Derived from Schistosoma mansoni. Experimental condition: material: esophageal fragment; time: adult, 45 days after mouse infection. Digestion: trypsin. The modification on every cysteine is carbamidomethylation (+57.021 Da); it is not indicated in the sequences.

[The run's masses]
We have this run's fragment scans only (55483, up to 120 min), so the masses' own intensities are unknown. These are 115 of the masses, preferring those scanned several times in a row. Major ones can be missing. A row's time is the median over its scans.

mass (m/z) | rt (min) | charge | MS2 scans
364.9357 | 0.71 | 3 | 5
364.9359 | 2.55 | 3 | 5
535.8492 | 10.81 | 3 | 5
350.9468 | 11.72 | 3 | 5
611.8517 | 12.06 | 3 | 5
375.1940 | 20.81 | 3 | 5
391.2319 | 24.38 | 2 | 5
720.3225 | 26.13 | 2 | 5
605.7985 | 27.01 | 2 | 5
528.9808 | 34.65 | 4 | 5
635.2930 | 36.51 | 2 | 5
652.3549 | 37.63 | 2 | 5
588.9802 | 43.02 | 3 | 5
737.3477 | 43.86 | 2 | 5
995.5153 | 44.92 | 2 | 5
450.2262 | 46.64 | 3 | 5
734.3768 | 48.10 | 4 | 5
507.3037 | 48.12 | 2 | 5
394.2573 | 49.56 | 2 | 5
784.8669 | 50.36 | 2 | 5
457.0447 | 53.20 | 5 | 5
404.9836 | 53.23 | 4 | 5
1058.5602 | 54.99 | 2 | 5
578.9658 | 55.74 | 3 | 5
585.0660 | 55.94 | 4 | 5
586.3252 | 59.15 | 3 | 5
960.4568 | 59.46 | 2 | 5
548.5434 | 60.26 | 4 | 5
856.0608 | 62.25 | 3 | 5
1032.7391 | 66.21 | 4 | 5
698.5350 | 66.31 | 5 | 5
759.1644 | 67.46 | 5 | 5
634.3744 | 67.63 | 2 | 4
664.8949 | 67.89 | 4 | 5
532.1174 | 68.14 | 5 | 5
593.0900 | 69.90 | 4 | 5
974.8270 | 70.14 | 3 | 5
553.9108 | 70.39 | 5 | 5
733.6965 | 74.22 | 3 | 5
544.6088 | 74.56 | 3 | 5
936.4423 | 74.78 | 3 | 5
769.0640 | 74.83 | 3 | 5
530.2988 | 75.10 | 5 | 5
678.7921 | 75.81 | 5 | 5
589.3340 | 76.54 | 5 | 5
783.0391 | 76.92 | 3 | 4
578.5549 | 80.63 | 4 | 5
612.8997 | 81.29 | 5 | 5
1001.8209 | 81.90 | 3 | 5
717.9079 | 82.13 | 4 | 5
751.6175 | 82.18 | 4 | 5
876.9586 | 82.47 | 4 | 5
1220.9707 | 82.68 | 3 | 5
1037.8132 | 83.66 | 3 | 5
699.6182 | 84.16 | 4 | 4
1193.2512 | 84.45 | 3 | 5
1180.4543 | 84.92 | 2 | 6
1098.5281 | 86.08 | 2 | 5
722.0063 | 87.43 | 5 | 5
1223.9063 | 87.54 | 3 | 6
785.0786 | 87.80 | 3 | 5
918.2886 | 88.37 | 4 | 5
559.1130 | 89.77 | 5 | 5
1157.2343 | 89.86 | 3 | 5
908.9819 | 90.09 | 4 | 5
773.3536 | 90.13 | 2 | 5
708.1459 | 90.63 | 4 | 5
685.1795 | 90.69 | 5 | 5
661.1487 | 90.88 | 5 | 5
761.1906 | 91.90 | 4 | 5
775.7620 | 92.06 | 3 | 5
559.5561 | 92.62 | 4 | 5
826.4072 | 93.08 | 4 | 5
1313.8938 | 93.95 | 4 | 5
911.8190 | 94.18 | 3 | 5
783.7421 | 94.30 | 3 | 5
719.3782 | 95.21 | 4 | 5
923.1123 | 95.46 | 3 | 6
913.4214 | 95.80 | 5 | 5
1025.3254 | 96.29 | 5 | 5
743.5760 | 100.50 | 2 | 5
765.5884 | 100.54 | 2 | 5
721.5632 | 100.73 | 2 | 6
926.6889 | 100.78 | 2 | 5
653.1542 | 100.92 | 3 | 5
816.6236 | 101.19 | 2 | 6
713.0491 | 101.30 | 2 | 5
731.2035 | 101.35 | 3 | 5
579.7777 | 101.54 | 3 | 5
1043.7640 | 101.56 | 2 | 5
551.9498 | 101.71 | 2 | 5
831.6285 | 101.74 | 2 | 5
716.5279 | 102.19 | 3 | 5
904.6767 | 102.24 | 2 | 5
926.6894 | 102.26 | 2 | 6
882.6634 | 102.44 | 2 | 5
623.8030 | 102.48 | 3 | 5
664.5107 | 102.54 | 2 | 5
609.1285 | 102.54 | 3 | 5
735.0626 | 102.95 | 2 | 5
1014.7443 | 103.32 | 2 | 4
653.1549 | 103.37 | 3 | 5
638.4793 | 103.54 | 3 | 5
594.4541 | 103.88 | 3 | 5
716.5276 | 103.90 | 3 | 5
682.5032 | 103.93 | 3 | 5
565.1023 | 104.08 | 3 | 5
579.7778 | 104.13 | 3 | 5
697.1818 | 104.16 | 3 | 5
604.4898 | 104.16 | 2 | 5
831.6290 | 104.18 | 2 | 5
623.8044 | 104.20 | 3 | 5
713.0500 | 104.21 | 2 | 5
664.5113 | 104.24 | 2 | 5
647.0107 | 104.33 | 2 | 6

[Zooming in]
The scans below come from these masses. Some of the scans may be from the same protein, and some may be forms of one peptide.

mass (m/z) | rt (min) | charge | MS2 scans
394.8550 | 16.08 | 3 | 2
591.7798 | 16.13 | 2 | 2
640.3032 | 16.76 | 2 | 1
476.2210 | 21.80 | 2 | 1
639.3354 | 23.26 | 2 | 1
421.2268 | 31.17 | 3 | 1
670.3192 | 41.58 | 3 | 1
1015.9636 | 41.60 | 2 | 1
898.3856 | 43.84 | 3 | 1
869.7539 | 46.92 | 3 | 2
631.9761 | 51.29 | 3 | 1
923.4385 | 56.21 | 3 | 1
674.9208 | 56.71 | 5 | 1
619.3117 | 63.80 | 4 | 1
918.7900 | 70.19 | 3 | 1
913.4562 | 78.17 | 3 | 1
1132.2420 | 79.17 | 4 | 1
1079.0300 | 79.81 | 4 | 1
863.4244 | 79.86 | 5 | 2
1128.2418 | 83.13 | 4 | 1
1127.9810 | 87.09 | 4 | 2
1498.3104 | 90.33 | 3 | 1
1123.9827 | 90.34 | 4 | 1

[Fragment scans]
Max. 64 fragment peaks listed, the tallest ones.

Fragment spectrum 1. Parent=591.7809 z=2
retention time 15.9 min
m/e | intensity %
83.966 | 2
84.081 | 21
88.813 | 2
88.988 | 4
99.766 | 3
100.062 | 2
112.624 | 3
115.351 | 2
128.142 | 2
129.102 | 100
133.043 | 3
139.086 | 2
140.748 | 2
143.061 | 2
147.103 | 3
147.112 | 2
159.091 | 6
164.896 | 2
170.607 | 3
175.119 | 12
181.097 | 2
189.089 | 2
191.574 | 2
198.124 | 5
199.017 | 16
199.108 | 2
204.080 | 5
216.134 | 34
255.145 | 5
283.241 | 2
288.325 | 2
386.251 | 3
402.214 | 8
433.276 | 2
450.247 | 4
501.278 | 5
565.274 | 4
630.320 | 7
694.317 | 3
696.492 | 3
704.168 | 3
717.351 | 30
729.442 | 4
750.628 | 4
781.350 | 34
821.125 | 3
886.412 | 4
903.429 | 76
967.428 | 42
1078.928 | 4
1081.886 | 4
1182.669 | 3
Interpreted peaks:
175.12 y1
450.25 y3
565.27 y4
694.32 y5
781.35 y6
967.43 y7
216.13 b2
402.21 b3
386.25 y3-CH4SO
501.28 y4-CH4SO
630.32 y5-CH4SO
717.35 y6-CH4SO
903.43 y7-CH4SO
198.12 b2-H2O
199.11 b2-NH3
84.08 K-NH3 immonium
159.09 W immonium
Proposed peptides:
1. SKWSEDM[+15.9949]KR [99%]
From: Putative heat shock protein (G4V8X9)

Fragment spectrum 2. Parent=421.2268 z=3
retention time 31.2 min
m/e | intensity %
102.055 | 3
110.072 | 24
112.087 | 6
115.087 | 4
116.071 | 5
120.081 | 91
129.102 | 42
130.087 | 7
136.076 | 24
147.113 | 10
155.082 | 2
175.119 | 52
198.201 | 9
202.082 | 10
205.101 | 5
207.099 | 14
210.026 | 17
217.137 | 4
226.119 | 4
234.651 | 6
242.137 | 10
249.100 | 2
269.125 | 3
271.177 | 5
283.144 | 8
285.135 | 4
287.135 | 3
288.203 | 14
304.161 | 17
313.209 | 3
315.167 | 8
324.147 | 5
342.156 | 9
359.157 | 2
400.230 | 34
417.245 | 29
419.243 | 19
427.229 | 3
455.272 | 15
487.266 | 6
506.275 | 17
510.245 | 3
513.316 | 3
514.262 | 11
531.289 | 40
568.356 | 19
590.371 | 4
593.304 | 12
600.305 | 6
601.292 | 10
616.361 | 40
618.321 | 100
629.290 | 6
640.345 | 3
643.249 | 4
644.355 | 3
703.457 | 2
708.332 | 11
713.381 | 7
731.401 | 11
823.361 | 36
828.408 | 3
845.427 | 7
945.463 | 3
Interpreted peaks:
175.12 y1
304.16 y2
417.25 y3
531.29 y4
618.32 y5
400.23 b3
644.36 b5
845.43 b7
287.14 y2-NH3
514.26 y4-NH3
600.31 y5-H2O
601.29 y5-NH3
713.38 b6-H2O
828.41 b7-NH3
616.36 a5
315.17 internal LSN
102.06 E immonium
112.09 R-NH3 immonium
Proposed peptides:
1. RKDMLSNLER [99%]
From: Putative heat shock protein (G4V8X9)

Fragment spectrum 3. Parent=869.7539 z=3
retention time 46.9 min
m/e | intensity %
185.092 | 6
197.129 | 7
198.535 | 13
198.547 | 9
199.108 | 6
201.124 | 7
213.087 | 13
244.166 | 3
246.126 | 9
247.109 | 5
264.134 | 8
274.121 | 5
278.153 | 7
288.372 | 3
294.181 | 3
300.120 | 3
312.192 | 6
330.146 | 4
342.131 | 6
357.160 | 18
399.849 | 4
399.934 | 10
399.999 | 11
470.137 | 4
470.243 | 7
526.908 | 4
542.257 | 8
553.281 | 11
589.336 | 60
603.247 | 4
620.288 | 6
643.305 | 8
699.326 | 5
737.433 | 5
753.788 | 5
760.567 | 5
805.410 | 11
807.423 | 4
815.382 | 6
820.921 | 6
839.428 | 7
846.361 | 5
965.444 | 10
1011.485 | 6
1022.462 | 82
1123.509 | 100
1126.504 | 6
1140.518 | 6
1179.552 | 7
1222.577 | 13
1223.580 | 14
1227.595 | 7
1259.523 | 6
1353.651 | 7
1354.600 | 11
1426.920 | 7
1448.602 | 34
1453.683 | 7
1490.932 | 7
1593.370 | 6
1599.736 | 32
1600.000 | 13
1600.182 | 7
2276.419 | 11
Interpreted peaks:
278.15 y2
589.34 y5
805.41 y7
965.44 y8
1022.46 y9
1123.51 y10
1222.58 y11
815.38 b8
294.18 internal PTI-H2O
312.19 internal PTI
357.16 internal PVC
470.24 internal PVCL
542.26 internal PNSN[+0.9840]K
643.31 internal PNSN[+0.9840]KT
1223.58 y11+i
Proposed peptides:
1. ATPNSN[+0.9840]KTPVCLTVTGCSEPTIMK [45%]
2. ATPN[+0.9840]SNKTPVCLTVTGCSEPTIMK [40%]
From: Putative heat shock protein (G4V8X9)

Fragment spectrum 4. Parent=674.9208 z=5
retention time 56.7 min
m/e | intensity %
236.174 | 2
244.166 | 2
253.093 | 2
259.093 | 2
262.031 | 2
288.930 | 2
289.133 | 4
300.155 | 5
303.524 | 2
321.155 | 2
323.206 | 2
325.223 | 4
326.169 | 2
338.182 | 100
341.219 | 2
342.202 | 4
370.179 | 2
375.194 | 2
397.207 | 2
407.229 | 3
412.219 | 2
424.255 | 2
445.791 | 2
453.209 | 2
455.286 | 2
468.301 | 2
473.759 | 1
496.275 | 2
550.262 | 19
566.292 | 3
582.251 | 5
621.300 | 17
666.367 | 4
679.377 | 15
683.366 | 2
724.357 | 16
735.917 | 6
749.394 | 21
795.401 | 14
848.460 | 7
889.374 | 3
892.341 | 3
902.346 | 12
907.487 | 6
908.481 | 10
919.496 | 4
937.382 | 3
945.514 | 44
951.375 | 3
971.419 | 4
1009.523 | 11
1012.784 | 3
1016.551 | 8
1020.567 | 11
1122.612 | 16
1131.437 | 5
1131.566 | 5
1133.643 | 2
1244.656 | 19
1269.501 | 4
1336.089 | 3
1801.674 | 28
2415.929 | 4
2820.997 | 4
Interpreted peaks:
338.18 y2
550.26 y4
621.30 y5
749.39 y6
375.19 y6^2
848.46 y7
945.51 y8
1016.55 y9
1131.57 y10
566.29 y10^2
1244.66 y11
679.38 y12^2
735.92 y13^2
453.21 b4
582.25 b5
971.42 b8
1131.44 b9
1801.67 b15
321.16 y2-NH3
892.34 b15-H2O^2
253.09 internal DH
300.16 internal LDA
325.22 internal PVK
342.20 internal ILD
397.21 internal LDAP
412.22 internal KAPD
455.29 internal LILD
Proposed peptides:
1. SIDHENFQCHMTEDGVLILDAPVKAPDYR [99%]
From: Putative heat shock protein (G4V8X9)

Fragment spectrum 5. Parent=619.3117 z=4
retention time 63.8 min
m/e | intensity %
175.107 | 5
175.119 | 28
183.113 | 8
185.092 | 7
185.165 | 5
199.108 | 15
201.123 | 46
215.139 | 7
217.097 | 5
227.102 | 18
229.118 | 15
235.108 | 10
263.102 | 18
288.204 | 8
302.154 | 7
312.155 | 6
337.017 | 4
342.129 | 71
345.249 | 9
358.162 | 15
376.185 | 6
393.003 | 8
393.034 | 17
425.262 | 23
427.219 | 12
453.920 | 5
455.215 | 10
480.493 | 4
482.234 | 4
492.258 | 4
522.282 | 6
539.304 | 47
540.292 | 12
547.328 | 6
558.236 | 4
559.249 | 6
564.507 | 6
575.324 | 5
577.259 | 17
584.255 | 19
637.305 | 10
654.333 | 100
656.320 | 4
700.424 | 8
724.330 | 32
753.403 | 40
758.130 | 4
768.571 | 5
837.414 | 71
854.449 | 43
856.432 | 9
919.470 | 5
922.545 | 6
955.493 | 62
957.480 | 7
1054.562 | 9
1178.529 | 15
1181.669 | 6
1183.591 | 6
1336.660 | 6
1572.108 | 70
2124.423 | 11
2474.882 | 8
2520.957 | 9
Interpreted peaks:
175.12 y1
288.20 y2
425.26 y3
539.30 y4
654.33 y5
753.40 y6
854.45 y7
955.49 y8
1054.56 y9
263.10 b2
577.26 b5
724.33 b6
837.41 b7
1178.53 b10
522.28 y4-NH3
637.31 y5-NH3
559.25 b5-H2O
235.11 a2
183.11 internal VT-H2O
199.11 internal PE-CO
201.12 internal VT
227.10 internal PE
229.12 internal DI
342.13 internal PED
358.16 internal EDI
376.19 internal DFL
455.22 internal LPED
584.26 internal PEDIE
Proposed peptides:
1. FDAKDFLPEDIEVTTVDNHLR [99%]
From: Putative heat shock protein (G4V8X9)

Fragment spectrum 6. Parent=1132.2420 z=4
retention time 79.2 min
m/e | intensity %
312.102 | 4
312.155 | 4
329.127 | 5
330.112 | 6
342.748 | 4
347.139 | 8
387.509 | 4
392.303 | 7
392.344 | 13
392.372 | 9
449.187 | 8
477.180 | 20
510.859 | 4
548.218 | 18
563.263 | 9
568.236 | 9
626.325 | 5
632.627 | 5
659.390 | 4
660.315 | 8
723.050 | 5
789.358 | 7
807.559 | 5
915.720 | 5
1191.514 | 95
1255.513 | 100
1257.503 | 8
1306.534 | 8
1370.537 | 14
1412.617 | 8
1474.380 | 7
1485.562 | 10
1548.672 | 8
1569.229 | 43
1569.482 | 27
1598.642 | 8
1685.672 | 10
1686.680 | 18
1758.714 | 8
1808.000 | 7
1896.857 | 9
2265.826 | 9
Interpreted peaks:
563.26 y4
1255.51 y10
1370.54 y11
1485.56 y12
1598.64 y13
1685.67 y14
347.14 b3
1191.51 y10-CH4SO
1306.53 y11-CH4SO
329.13 b3-H2O
330.11 b3-NH3
477.18 b4-NH3
548.22 b5-NH3
660.32 b6-H2O
789.36 b7-H2O
1412.62 b24-NH3^2
312.16 internal PVD
1686.68 y14+i
Proposed peptides:
1. QSMFALEPVDDFDLDHWGNFEPIHSLDDPSTM[+15.9949]MEQMER [30%]
2. QSMFALEPVDDFDLDHWGNFEPIHSLDDPSTMM[+15.9949]EQMER [25%]
The doubt is over which residue is modified.
From: Putative heat shock protein (G4V8X9), if the peptide is right

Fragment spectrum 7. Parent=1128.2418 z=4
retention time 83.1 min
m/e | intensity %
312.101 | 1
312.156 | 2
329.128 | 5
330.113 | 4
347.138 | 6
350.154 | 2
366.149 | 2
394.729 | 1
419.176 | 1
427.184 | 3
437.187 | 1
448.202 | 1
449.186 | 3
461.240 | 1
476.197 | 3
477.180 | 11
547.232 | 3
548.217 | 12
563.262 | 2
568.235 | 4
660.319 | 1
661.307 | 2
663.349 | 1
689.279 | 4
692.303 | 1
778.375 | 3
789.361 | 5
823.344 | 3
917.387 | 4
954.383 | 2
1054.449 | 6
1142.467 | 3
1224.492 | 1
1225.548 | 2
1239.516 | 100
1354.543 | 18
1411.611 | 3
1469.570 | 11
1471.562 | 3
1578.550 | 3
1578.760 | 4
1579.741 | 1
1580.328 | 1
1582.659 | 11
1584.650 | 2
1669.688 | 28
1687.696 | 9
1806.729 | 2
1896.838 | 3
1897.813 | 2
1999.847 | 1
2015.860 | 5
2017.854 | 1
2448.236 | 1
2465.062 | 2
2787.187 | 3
Interpreted peaks:
563.26 y4
692.30 y5
823.34 y6
954.38 y7
1142.47 y9
1239.52 y10
1354.54 y11
1469.57 y12
1582.66 y13
1669.69 y14
2787.19 y23
347.14 b3
1999.85 y17-NH3
329.13 b3-H2O
330.11 b3-NH3
476.20 b4-H2O
477.18 b4-NH3
547.23 b5-H2O
548.22 b5-NH3
660.32 b6-H2O
661.31 b6-NH3
789.36 b7-H2O
312.16 internal PVD
350.15 internal MFA
366.15 internal SMF
427.18 internal PVDD
437.19 internal SMFA
461.24 internal FALE
663.35 internal PIHSLD
689.28 internal PVDDFD
Proposed peptides:
1. QSMFALEPVDDFDLDHWGNFEPIHSLDDPSTMMEQMER [90%]
From: Putative heat shock protein (G4V8X9)

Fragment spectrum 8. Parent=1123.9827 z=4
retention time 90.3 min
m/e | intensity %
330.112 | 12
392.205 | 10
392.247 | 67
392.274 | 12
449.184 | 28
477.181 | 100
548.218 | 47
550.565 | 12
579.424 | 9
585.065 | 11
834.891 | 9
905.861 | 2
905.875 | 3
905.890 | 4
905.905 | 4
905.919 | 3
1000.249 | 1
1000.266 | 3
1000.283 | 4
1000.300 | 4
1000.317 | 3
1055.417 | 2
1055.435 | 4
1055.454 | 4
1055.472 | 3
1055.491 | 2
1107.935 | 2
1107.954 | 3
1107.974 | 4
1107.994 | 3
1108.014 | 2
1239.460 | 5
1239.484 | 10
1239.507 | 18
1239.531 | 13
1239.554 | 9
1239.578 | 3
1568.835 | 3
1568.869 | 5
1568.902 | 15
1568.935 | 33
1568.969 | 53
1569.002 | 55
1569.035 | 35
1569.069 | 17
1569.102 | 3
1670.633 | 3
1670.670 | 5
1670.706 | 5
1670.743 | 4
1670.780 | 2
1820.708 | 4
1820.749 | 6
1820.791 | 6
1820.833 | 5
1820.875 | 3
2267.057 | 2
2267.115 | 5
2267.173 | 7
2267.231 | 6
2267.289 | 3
Interpreted peaks:
1055.44 y8
1239.51 y10
330.11 b3
477.18 b4
548.22 b5
449.18 a4
Proposed peptides:
1. [-17.0265]-QSMFALEPVDDFDLDHWGNFEPIHSLDDPSTMMEQMER [60%]
From: Putative heat shock protein (G4V8X9), if the peptide is right

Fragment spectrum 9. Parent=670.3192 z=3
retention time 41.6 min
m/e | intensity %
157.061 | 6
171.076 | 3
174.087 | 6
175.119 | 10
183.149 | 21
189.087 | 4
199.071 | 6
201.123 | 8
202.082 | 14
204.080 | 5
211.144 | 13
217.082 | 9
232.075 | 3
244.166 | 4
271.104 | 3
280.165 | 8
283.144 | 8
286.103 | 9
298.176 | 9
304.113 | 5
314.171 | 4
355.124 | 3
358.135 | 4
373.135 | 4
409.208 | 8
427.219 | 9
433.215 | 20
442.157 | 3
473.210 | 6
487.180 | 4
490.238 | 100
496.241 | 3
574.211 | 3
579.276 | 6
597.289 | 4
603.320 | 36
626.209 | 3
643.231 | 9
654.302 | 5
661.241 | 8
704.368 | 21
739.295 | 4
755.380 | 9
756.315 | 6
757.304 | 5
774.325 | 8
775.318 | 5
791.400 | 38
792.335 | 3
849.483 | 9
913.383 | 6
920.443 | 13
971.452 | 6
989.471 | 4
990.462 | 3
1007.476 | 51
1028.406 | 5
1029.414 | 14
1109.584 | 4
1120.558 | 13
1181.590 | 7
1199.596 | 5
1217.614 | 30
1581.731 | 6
Interpreted peaks:
175.12 y1
433.22 y4
490.24 y5
603.32 y6
704.37 y7
791.40 y8
920.44 y9
1007.48 y10
1120.56 y11
1217.61 y12
202.08 b2
792.34 b8
473.21 y5-NH3
989.47 y10-H2O
1199.60 y12-H2O
271.10 b3-H2O
358.14 b4-H2O
487.18 b5-H2O
574.21 b6-H2O
661.24 b7-H2O
774.33 b8-H2O
174.09 a2
171.08 internal ST-H2O
183.15 internal IP-CO
189.09 internal ST
199.07 internal SE-H2O
201.12 internal SI
211.14 internal IP
217.08 internal SE
280.17 internal SIP-H2O
286.10 internal SSE-H2O
298.18 internal SIP
304.11 internal SSE
427.22 internal PLSE
Proposed peptides:
1. NSSSESSIPLSESTIGGSNR [99%]
From: Putative heat shock protein (G4V8X9)

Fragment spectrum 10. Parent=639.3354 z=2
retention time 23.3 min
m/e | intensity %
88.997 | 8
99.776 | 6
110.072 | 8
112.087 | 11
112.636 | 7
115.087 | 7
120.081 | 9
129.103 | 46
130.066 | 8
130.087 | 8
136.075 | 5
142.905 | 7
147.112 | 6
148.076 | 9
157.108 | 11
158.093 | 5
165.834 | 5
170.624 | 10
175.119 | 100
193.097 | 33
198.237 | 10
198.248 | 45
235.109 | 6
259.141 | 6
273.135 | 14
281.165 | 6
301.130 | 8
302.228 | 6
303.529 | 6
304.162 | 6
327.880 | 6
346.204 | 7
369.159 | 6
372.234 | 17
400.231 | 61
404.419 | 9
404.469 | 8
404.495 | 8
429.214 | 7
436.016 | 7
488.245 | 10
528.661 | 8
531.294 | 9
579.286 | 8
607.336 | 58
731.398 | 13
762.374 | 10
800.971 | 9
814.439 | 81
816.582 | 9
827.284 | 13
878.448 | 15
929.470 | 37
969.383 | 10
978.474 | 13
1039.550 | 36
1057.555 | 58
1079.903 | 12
Against scan 2, this peptide measures about 16.00 Da heavier. The peaks in common include scan 2's b3, y1, y2 and y4.
Interpreted peaks:
175.12 y1
304.16 y2
531.29 y4
731.40 y6
878.45 y7
400.23 b3
157.11 y1-H2O
158.09 y1-NH3
814.44 y7-CH4SO
929.47 y8-CH4SO
1039.55 b9-CH4SO
372.23 a3
607.34 precursor-CH4SO^2
112.09 R-NH3 immonium
Proposed peptides:
1. RKDM[+15.9949]LSNLER [99%]
From: Putative heat shock protein (G4V8X9)

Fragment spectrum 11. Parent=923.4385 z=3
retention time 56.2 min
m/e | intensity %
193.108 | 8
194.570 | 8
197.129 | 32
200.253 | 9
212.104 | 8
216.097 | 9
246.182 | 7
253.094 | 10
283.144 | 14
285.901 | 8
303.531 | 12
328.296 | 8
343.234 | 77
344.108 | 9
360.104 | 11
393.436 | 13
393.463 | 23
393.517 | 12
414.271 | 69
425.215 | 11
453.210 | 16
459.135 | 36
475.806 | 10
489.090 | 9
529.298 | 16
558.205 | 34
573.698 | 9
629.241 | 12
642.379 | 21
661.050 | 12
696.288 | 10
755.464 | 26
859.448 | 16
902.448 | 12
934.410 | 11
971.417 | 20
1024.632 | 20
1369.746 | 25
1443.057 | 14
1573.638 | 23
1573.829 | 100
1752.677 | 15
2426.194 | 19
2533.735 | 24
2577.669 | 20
Relative to scan 4, this peptide measures about 602.27 Da lighter. Recurring here: that scan's b4 and b8. Moved by the same mass: that scan's y7 to 246.18 (y2 here), y8 to 343.23 (y3 here), y9 to 414.27 (y4 here), y10 to 529.30 (y5 here), y11 to 642.38 (y6 here).
Interpreted peaks:
246.18 y2
343.23 y3
414.27 y4
529.30 y5
642.38 y6
755.46 y7
1024.63 y10
1369.75 y13
453.21 b4
696.29 b6
971.42 b8
475.81 y9-NH3^2
425.22 a4
Proposed peptides:
1. SIDHENFQCHMTEDGVLILDAPVK [90%]
From: Putative heat shock protein (G4V8X9)

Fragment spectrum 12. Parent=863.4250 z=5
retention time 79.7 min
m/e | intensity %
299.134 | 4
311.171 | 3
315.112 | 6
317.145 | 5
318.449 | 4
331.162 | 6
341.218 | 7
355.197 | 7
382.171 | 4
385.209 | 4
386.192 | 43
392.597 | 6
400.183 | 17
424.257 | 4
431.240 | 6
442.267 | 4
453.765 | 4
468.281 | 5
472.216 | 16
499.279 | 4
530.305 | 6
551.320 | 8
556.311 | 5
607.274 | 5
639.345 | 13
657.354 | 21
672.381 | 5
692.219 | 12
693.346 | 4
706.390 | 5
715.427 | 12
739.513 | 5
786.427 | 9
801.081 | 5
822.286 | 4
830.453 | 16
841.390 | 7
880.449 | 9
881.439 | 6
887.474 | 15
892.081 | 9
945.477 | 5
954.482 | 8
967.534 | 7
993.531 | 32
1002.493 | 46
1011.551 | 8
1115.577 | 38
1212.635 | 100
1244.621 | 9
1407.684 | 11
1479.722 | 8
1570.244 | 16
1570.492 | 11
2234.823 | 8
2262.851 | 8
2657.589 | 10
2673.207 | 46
Interpreted peaks:
431.24 y3
530.31 y4
715.43 y6
830.45 y7
945.48 y8
1002.49 y9
1115.58 y10
1244.62 y11
1407.68 y12
2673.21 y23
341.22 b3
442.27 b4
556.31 b5
657.35 b6
1011.55 b10
424.26 b4-H2O
639.35 b6-H2O
880.45 b9-H2O
881.44 b9-NH3
993.53 b10-H2O
299.13 internal TNT-H2O
315.11 internal PCG
317.15 internal TNT
331.16 internal TQT
355.20 internal PGSL
385.21 internal TSVP
468.28 internal PGSLI
692.22 internal PCGMMD
Proposed peptides:
1. INLTNTPGSLITQTSVPCGMMDFLKDAYELGDDGKVHFK [90%]
From: Putative heat shock protein (G4V8X9)

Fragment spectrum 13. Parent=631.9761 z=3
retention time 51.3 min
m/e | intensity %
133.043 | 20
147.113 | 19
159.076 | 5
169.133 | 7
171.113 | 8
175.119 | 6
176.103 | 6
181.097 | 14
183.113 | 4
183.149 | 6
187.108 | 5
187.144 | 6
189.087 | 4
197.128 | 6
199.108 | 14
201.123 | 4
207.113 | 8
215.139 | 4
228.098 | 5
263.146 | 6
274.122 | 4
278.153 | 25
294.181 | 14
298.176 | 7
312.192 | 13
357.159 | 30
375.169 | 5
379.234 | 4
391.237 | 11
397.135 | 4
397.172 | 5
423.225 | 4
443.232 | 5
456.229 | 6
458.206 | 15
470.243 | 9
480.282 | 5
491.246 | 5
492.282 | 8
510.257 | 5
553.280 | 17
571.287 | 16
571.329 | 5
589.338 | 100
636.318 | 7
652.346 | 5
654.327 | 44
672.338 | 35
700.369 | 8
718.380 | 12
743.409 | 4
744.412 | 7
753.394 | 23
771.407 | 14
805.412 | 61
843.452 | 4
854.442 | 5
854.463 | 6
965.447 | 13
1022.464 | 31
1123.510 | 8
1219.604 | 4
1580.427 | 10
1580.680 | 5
Interpreted peaks:
147.11 y1
278.15 y2
391.24 y3
492.28 y4
589.34 y5
718.38 y6
805.41 y7
965.45 y8
1022.46 y9
1123.51 y10
199.11 b2
298.18 b3
458.21 b4
571.29 b5
672.34 b6
771.41 b7
571.33 y5-H2O
700.37 y6-H2O
181.10 b2-H2O
553.28 b5-H2O
654.33 b6-H2O
753.39 b7-H2O
854.44 b8-H2O
171.11 a2
743.41 a7
159.08 internal TG
169.13 internal PV-CO
183.11 internal TV-H2O
187.14 internal LT-CO
197.13 internal PV
201.12 internal TV
215.14 internal LT
274.12 internal CL
294.18 internal PTI-H2O
312.19 internal PTI
357.16 internal PVC
375.17 internal CLT
443.23 internal PTIM
470.24 internal PVCL
133.04 C(cam) immonium
Proposed peptides:
1. TPVCLTVTGCSEPTIMK [99%]
From: Putative heat shock protein (G4V8X9)

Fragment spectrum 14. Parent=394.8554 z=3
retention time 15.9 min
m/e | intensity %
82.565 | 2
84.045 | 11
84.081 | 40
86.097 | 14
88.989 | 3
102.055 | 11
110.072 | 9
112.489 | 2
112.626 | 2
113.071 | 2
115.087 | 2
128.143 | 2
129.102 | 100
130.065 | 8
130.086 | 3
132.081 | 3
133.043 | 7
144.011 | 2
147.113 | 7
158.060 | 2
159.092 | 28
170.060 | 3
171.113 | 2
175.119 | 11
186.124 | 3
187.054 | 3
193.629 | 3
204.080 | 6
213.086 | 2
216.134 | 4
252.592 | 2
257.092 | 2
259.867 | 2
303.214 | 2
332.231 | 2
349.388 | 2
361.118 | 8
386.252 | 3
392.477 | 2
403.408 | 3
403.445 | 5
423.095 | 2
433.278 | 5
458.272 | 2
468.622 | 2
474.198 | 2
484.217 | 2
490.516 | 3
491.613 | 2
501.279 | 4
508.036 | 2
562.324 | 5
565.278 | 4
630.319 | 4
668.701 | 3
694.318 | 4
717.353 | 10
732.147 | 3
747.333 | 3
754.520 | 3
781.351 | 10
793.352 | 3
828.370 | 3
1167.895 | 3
Interpreted peaks:
147.11 y1
332.23 y3
433.28 y4
562.32 y5
361.12 b3
474.20 b4
129.10 y1-H2O
130.09 y1-NH3
133.04 a1
204.08 a2
84.05 E-H2O immonium
84.08 K-NH3 immonium
86.10 L/I immonium
102.06 E immonium
Proposed peptides:
1. CAELM[+15.9949]ETGKK [90%]
2. SKWSEDM[+15.9949]KR [10%]
The fragments do not clearly separate these candidates.
From: Clathrin light chain (G4VKR5)

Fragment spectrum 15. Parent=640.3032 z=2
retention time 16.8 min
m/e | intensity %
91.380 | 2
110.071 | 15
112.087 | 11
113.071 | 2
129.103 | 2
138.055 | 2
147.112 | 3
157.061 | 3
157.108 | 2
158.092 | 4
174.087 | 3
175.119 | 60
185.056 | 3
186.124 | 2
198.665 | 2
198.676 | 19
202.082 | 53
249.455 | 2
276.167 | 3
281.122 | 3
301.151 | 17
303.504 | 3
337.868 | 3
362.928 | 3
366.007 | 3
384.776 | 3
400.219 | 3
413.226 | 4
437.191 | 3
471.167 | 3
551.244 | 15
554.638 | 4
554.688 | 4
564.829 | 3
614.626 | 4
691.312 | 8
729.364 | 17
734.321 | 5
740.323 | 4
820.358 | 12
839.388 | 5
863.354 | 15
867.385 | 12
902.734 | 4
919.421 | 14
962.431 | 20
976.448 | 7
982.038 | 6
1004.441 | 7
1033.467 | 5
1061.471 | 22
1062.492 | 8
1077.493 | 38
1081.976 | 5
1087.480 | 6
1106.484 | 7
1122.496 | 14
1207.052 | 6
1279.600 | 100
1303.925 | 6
Interpreted peaks:
175.12 y1
276.17 y2
413.23 y3
729.36 y6
202.08 b2
301.15 b3
400.22 b4
551.24 b5
867.39 b8
1004.44 b9
157.11 y1-H2O
158.09 y1-NH3
863.35 y7-NH3
962.43 y8-NH3
185.06 b2-NH3
1087.48 b10-H2O
174.09 a2
839.39 a8
976.45 a9
1279.60 precursor
110.07 H immonium
112.09 R-NH3 immonium
Proposed peptides:
1. SNVVESTQHTR with a sodium ion in place of a proton (+21.982 Da) (unlocalised) [90%]
From: Putative heat shock protein (G4V8X9)

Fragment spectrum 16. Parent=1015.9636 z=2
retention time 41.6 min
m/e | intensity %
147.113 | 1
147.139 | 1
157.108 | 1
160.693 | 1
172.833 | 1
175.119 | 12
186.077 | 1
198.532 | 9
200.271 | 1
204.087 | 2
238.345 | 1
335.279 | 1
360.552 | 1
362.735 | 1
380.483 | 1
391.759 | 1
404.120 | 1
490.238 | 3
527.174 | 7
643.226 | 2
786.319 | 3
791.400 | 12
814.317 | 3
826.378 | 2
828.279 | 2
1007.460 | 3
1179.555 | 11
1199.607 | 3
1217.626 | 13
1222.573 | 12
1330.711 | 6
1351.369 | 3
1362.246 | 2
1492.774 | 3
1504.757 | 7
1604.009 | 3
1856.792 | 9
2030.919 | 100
Interpreted peaks:
175.12 y1
490.24 y5
791.40 y8
1007.46 y10
1217.63 y12
1330.71 y13
1504.76 y15
527.17 b5
814.32 b8
1856.79 b19
157.11 y1-H2O
1199.61 y12-H2O
2030.92 precursor
Proposed peptides:
1. NSSSESSIPLSESTIGGSNR with a sodium ion in place of a proton (+21.982 Da); the site is not settled [40%]
From: Putative heat shock protein (G4V8X9), if the peptide is right

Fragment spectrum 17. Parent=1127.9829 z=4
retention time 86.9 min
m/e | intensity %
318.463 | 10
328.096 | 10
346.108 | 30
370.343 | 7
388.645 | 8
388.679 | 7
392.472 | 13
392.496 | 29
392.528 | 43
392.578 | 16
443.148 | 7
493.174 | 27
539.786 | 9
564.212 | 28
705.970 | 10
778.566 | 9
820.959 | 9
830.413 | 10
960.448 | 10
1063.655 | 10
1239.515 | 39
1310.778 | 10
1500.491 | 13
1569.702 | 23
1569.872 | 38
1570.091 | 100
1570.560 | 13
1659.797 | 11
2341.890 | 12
Interpreted peaks:
1239.52 y10
346.11 b3
493.17 b4
564.21 b5
328.10 b3-H2O
1569.70 b27-NH3^2
Proposed peptides:
1. [-17.0265]-QSM[+15.9949]FALEPVDDFDLDHWGNFEPIHSLDDPSTMMEQMER [60%]
From: Putative heat shock protein (G4V8X9), if the peptide is right

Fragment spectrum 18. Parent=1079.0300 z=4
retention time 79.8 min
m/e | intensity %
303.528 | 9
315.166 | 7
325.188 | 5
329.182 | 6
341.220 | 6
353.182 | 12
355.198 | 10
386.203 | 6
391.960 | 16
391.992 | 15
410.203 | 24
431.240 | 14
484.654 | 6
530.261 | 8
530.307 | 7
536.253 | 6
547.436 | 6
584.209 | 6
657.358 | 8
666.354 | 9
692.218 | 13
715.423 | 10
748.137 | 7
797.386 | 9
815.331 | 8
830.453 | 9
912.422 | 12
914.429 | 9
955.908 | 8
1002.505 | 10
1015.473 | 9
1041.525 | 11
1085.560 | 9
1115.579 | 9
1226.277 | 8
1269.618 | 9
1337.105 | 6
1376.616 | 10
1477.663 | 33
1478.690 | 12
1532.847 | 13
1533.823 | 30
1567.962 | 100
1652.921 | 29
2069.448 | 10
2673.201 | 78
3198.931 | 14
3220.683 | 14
Same neutral mass as scan 12, at another charge and at about the same time. Shared peaks include scan 12's b6, y3, y4, y6, y7, y9, y10 and y23.
Interpreted peaks:
431.24 y3
530.31 y4
715.42 y6
830.45 y7
1002.51 y9
1115.58 y10
797.39 y14^2
2673.20 y23
1337.11 y23^2
341.22 b3
657.36 b6
315.17 internal KDA
329.18 internal NLT
355.20 internal PGSL
692.22 internal PCGMMD
Proposed peptides:
1. INLTNTPGSLITQTSVPCGMMDFLKDAYELGDDGKVHFK [90%]
From: Putative heat shock protein (G4V8X9)

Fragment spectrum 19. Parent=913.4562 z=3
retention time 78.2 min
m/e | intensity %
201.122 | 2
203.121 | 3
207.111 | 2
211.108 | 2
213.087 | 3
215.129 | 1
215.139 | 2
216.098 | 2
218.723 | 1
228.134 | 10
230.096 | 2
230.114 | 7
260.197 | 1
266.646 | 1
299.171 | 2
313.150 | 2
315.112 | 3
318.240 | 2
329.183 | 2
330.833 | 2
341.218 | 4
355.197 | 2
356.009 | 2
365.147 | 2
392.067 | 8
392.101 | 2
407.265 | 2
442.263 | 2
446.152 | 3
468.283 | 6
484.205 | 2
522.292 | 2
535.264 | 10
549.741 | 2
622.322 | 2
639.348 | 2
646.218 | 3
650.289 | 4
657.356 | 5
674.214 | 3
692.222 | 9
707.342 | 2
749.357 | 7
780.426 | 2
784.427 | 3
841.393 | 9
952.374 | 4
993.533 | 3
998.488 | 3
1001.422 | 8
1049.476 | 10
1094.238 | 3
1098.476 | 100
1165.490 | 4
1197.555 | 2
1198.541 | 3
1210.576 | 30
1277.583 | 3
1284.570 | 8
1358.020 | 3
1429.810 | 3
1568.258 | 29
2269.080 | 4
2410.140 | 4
Against scan 12, this peptide measures about 1574.74 Da lighter. The peaks in common include scan 12's b3, b4 and b6. Shifted by that mass: that scan's y23 to 1098.48 (y9 here).
Interpreted peaks:
260.20 y2
407.27 y3
522.29 y4
841.39 y7
1001.42 y8
1098.48 y9
549.74 y9^2
1197.56 y10
1284.57 y11
228.13 b2
341.22 b3
442.26 b4
657.36 b6
211.11 b2-NH3
639.35 b6-H2O
993.53 b10-H2O
201.12 internal SL
215.14 internal LT
216.10 internal TN
230.11 internal TQ
313.15 internal NTP
315.11 internal PCG
329.18 internal NLT
355.20 internal PGSL
446.15 internal PCGM
468.28 internal PGSLI
692.22 internal PCGMMD
Proposed peptides:
1. INLTNTPGSLITQTSVPCGMMDFLK [99%]
From: Putative heat shock protein (G4V8X9)

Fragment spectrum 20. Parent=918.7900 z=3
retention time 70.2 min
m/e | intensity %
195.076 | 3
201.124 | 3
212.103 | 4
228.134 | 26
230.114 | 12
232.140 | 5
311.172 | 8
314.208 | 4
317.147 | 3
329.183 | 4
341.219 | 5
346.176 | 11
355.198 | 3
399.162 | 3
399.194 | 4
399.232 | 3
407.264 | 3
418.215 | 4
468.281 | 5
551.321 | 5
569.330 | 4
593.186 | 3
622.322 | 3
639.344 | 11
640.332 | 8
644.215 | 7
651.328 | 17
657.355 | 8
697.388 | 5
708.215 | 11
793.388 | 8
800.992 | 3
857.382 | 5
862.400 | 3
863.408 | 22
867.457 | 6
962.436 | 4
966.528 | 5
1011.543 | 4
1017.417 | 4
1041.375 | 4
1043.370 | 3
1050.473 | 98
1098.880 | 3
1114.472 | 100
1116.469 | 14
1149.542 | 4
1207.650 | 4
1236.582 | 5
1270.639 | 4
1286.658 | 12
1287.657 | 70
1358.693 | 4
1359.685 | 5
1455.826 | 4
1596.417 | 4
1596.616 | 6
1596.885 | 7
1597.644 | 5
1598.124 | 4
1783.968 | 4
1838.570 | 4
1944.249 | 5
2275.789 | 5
Interpreted peaks:
407.26 y3
857.38 y7
1017.42 y8
1114.47 y9
228.13 b2
341.22 b3
657.36 b6
1011.54 b10
793.39 y7-CH4SO
1050.47 y9-CH4SO
1149.54 y10-CH4SO
863.41 y15-H2O^2
639.34 b6-H2O
640.33 b6-NH3
311.17 internal NLT-H2O
314.21 internal SLI
317.15 internal TNT
329.18 internal NLT
355.20 internal PGSL
468.28 internal PGSLI
569.33 internal PGSLIT
593.19 internal PCGMM[+15.9949]
708.22 internal PCGMM[+15.9949]D
Proposed peptides:
1. INLTNTPGSLITQTSVPCGMM[+15.9949]DFLK [50%]
2. INLTNTPGSLITQTSVPCGM[+15.9949]MDFLK [40%]
The doubt is over which residue is modified.
From: Putative heat shock protein (G4V8X9)

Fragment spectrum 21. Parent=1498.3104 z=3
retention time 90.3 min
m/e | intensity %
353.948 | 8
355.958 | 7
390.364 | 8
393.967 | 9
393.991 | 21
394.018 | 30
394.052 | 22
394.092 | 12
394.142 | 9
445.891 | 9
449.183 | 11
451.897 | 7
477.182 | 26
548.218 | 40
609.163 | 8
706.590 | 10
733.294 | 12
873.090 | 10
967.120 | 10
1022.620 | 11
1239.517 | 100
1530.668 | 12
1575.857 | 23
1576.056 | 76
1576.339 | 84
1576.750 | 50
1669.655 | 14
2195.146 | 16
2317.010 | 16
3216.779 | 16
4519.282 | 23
Interpreted peaks:
1239.52 y10
1669.66 y14
477.18 b4
548.22 b5
449.18 a4
Proposed peptides:
1. [-17.0265]-QSMFALEPVDDFDLDHWGNFEPIHSLDDPSTMMEQMER [60%]
From: Putative heat shock protein (G4V8X9), if the peptide is right

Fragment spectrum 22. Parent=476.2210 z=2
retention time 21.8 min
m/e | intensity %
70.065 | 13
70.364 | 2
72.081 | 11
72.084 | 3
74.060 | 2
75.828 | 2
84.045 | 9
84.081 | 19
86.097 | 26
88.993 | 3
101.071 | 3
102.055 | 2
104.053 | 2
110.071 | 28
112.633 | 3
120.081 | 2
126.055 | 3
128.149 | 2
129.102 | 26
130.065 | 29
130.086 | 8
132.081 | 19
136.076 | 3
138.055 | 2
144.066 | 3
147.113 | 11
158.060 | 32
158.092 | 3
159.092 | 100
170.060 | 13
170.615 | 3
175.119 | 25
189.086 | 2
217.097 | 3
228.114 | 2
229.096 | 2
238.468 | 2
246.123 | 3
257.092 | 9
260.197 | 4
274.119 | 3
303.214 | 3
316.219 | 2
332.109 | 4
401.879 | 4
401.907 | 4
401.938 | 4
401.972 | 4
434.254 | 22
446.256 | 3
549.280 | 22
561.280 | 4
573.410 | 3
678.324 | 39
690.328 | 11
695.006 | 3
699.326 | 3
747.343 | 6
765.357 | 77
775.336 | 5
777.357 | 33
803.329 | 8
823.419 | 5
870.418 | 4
Interpreted peaks:
175.12 y1
303.21 y2
434.25 y3
549.28 y4
678.32 y5
765.36 y6
274.12 b2
158.09 y1-NH3
747.34 y6-H2O
246.12 a2
332.11 internal SED
84.05 E-H2O immonium
84.08 K-NH3 immonium
102.06 E immonium
104.05 M immonium
159.09 W immonium
Proposed peptides:
1. WSEDMKR [99%]
From: Putative heat shock protein (G4V8X9)

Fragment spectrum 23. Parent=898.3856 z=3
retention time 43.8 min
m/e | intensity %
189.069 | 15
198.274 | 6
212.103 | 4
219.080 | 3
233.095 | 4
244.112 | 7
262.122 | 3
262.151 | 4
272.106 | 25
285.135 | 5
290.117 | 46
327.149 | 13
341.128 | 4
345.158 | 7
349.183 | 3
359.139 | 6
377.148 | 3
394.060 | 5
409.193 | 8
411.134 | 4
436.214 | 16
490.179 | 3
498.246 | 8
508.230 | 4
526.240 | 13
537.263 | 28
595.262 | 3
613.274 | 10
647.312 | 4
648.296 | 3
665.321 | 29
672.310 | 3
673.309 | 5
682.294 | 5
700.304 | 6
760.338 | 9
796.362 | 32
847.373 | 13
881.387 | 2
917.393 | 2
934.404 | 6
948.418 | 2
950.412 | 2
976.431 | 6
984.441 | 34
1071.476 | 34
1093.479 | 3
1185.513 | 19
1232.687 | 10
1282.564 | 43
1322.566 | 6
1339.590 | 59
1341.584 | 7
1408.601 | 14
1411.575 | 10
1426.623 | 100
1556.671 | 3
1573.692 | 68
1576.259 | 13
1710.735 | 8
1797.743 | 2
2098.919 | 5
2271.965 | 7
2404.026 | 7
Interpreted peaks:
262.15 y2
349.18 y3
436.21 y4
537.26 y5
665.32 y6
796.36 y7
984.44 y9
1071.48 y10
1185.51 y11
1282.56 y12
1339.59 y13
1426.62 y14
1573.69 y15
1710.74 y16
976.43 y19^2
2098.92 y20
1093.48 y21^2
2404.03 y23
189.07 b2
290.12 b3
1411.58 b14
647.31 y6-H2O
648.30 y6-NH3
1322.57 y13-NH3
1408.60 y14-H2O
1556.67 y15-NH3
847.37 y16-NH3^2
272.11 b3-H2O
490.18 b5-H2O
262.12 a3
212.10 internal PN
219.08 internal MS
233.10 internal TM
285.14 internal HF
377.15 internal GTMS
613.27 internal PSHFSG
Proposed peptides:
1. MGTMSSFGPSHFSGPNSSTMQTSSSR [95%]
From: Putative heat shock protein (G4V8X9)

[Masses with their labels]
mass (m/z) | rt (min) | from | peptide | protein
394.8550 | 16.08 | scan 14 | CAELM[+15.9949]ETGKK | Clathrin light chain (G4VKR5)
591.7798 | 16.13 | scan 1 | SKWSEDM[+15.9949]KR | Putative heat shock protein (G4V8X9)
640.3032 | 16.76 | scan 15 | SNVVESTQHTR and a sodium ion in place of a proton (+21.982 Da), position not fixed by the fragments | Putative heat shock protein (G4V8X9)
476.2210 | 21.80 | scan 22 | WSEDMKR | Putative heat shock protein (G4V8X9)
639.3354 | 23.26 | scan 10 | RKDM[+15.9949]LSNLER | Putative heat shock protein (G4V8X9)
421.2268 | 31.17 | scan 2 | RKDMLSNLER | Putative heat shock protein (G4V8X9)
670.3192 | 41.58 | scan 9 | NSSSESSIPLSESTIGGSNR | Putative heat shock protein (G4V8X9)
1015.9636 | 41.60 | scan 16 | NSSSESSIPLSESTIGGSNR with a sodium ion in place of a proton (+21.982 Da); the site is not settled (only a guess) | Putative heat shock protein (G4V8X9), if the peptide is right
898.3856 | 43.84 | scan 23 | MGTMSSFGPSHFSGPNSSTMQTSSSR | Putative heat shock protein (G4V8X9)
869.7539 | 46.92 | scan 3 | ATPNSN[+0.9840]KTPVCLTVTGCSEPTIMK (uncertain) | Putative heat shock protein (G4V8X9)
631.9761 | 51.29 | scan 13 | TPVCLTVTGCSEPTIMK | Putative heat shock protein (G4V8X9)
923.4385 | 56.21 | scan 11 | SIDHENFQCHMTEDGVLILDAPVK | Putative heat shock protein (G4V8X9)
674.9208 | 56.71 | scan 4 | SIDHENFQCHMTEDGVLILDAPVKAPDYR | Putative heat shock protein (G4V8X9)
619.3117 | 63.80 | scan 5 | FDAKDFLPEDIEVTTVDNHLR | Putative heat shock protein (G4V8X9)
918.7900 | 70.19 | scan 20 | INLTNTPGSLITQTSVPCGMM[+15.9949]DFLK (site uncertain) | Putative heat shock protein (G4V8X9)
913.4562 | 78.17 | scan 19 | INLTNTPGSLITQTSVPCGMMDFLK | Putative heat shock protein (G4V8X9)
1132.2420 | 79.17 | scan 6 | QSMFALEPVDDFDLDHWGNFEPIHSLDDPSTM[+15.9949]MEQMER (only a guess) | Putative heat shock protein (G4V8X9), if the peptide is right
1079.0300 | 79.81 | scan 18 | INLTNTPGSLITQTSVPCGMMDFLKDAYELGDDGKVHFK | Putative heat shock protein (G4V8X9)
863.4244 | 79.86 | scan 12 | INLTNTPGSLITQTSVPCGMMDFLKDAYELGDDGKVHFK | Putative heat shock protein (G4V8X9)
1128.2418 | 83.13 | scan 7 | QSMFALEPVDDFDLDHWGNFEPIHSLDDPSTMMEQMER | Putative heat shock protein (G4V8X9)
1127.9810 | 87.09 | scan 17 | [-17.0265]-QSM[+15.9949]FALEPVDDFDLDHWGNFEPIHSLDDPSTMMEQMER (uncertain) | Putative heat shock protein (G4V8X9), if the peptide is right
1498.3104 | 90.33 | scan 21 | [-17.0265]-QSMFALEPVDDFDLDHWGNFEPIHSLDDPSTMMEQMER (uncertain) | Putative heat shock protein (G4V8X9), if the peptide is right
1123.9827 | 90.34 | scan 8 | [-17.0265]-QSMFALEPVDDFDLDHWGNFEPIHSLDDPSTMMEQMER (uncertain) | Putative heat shock protein (G4V8X9), if the peptide is right

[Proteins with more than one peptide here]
- Scans 1, 2, 3, 4, 5, 7, 9, 10, 11, 12, 13, 15, 18, 19, 20, 22 and 23: 14 peptides of Putative heat shock protein (G4V8X9). These scans cover residues 23-32, 45-64, 82-90, 93-130, 139-164, 184-194, 221-259, 262-282, 309-337 and 359-382 of its 467 residues. Scans 6, 8, 16, 17 and 21 may belong here too.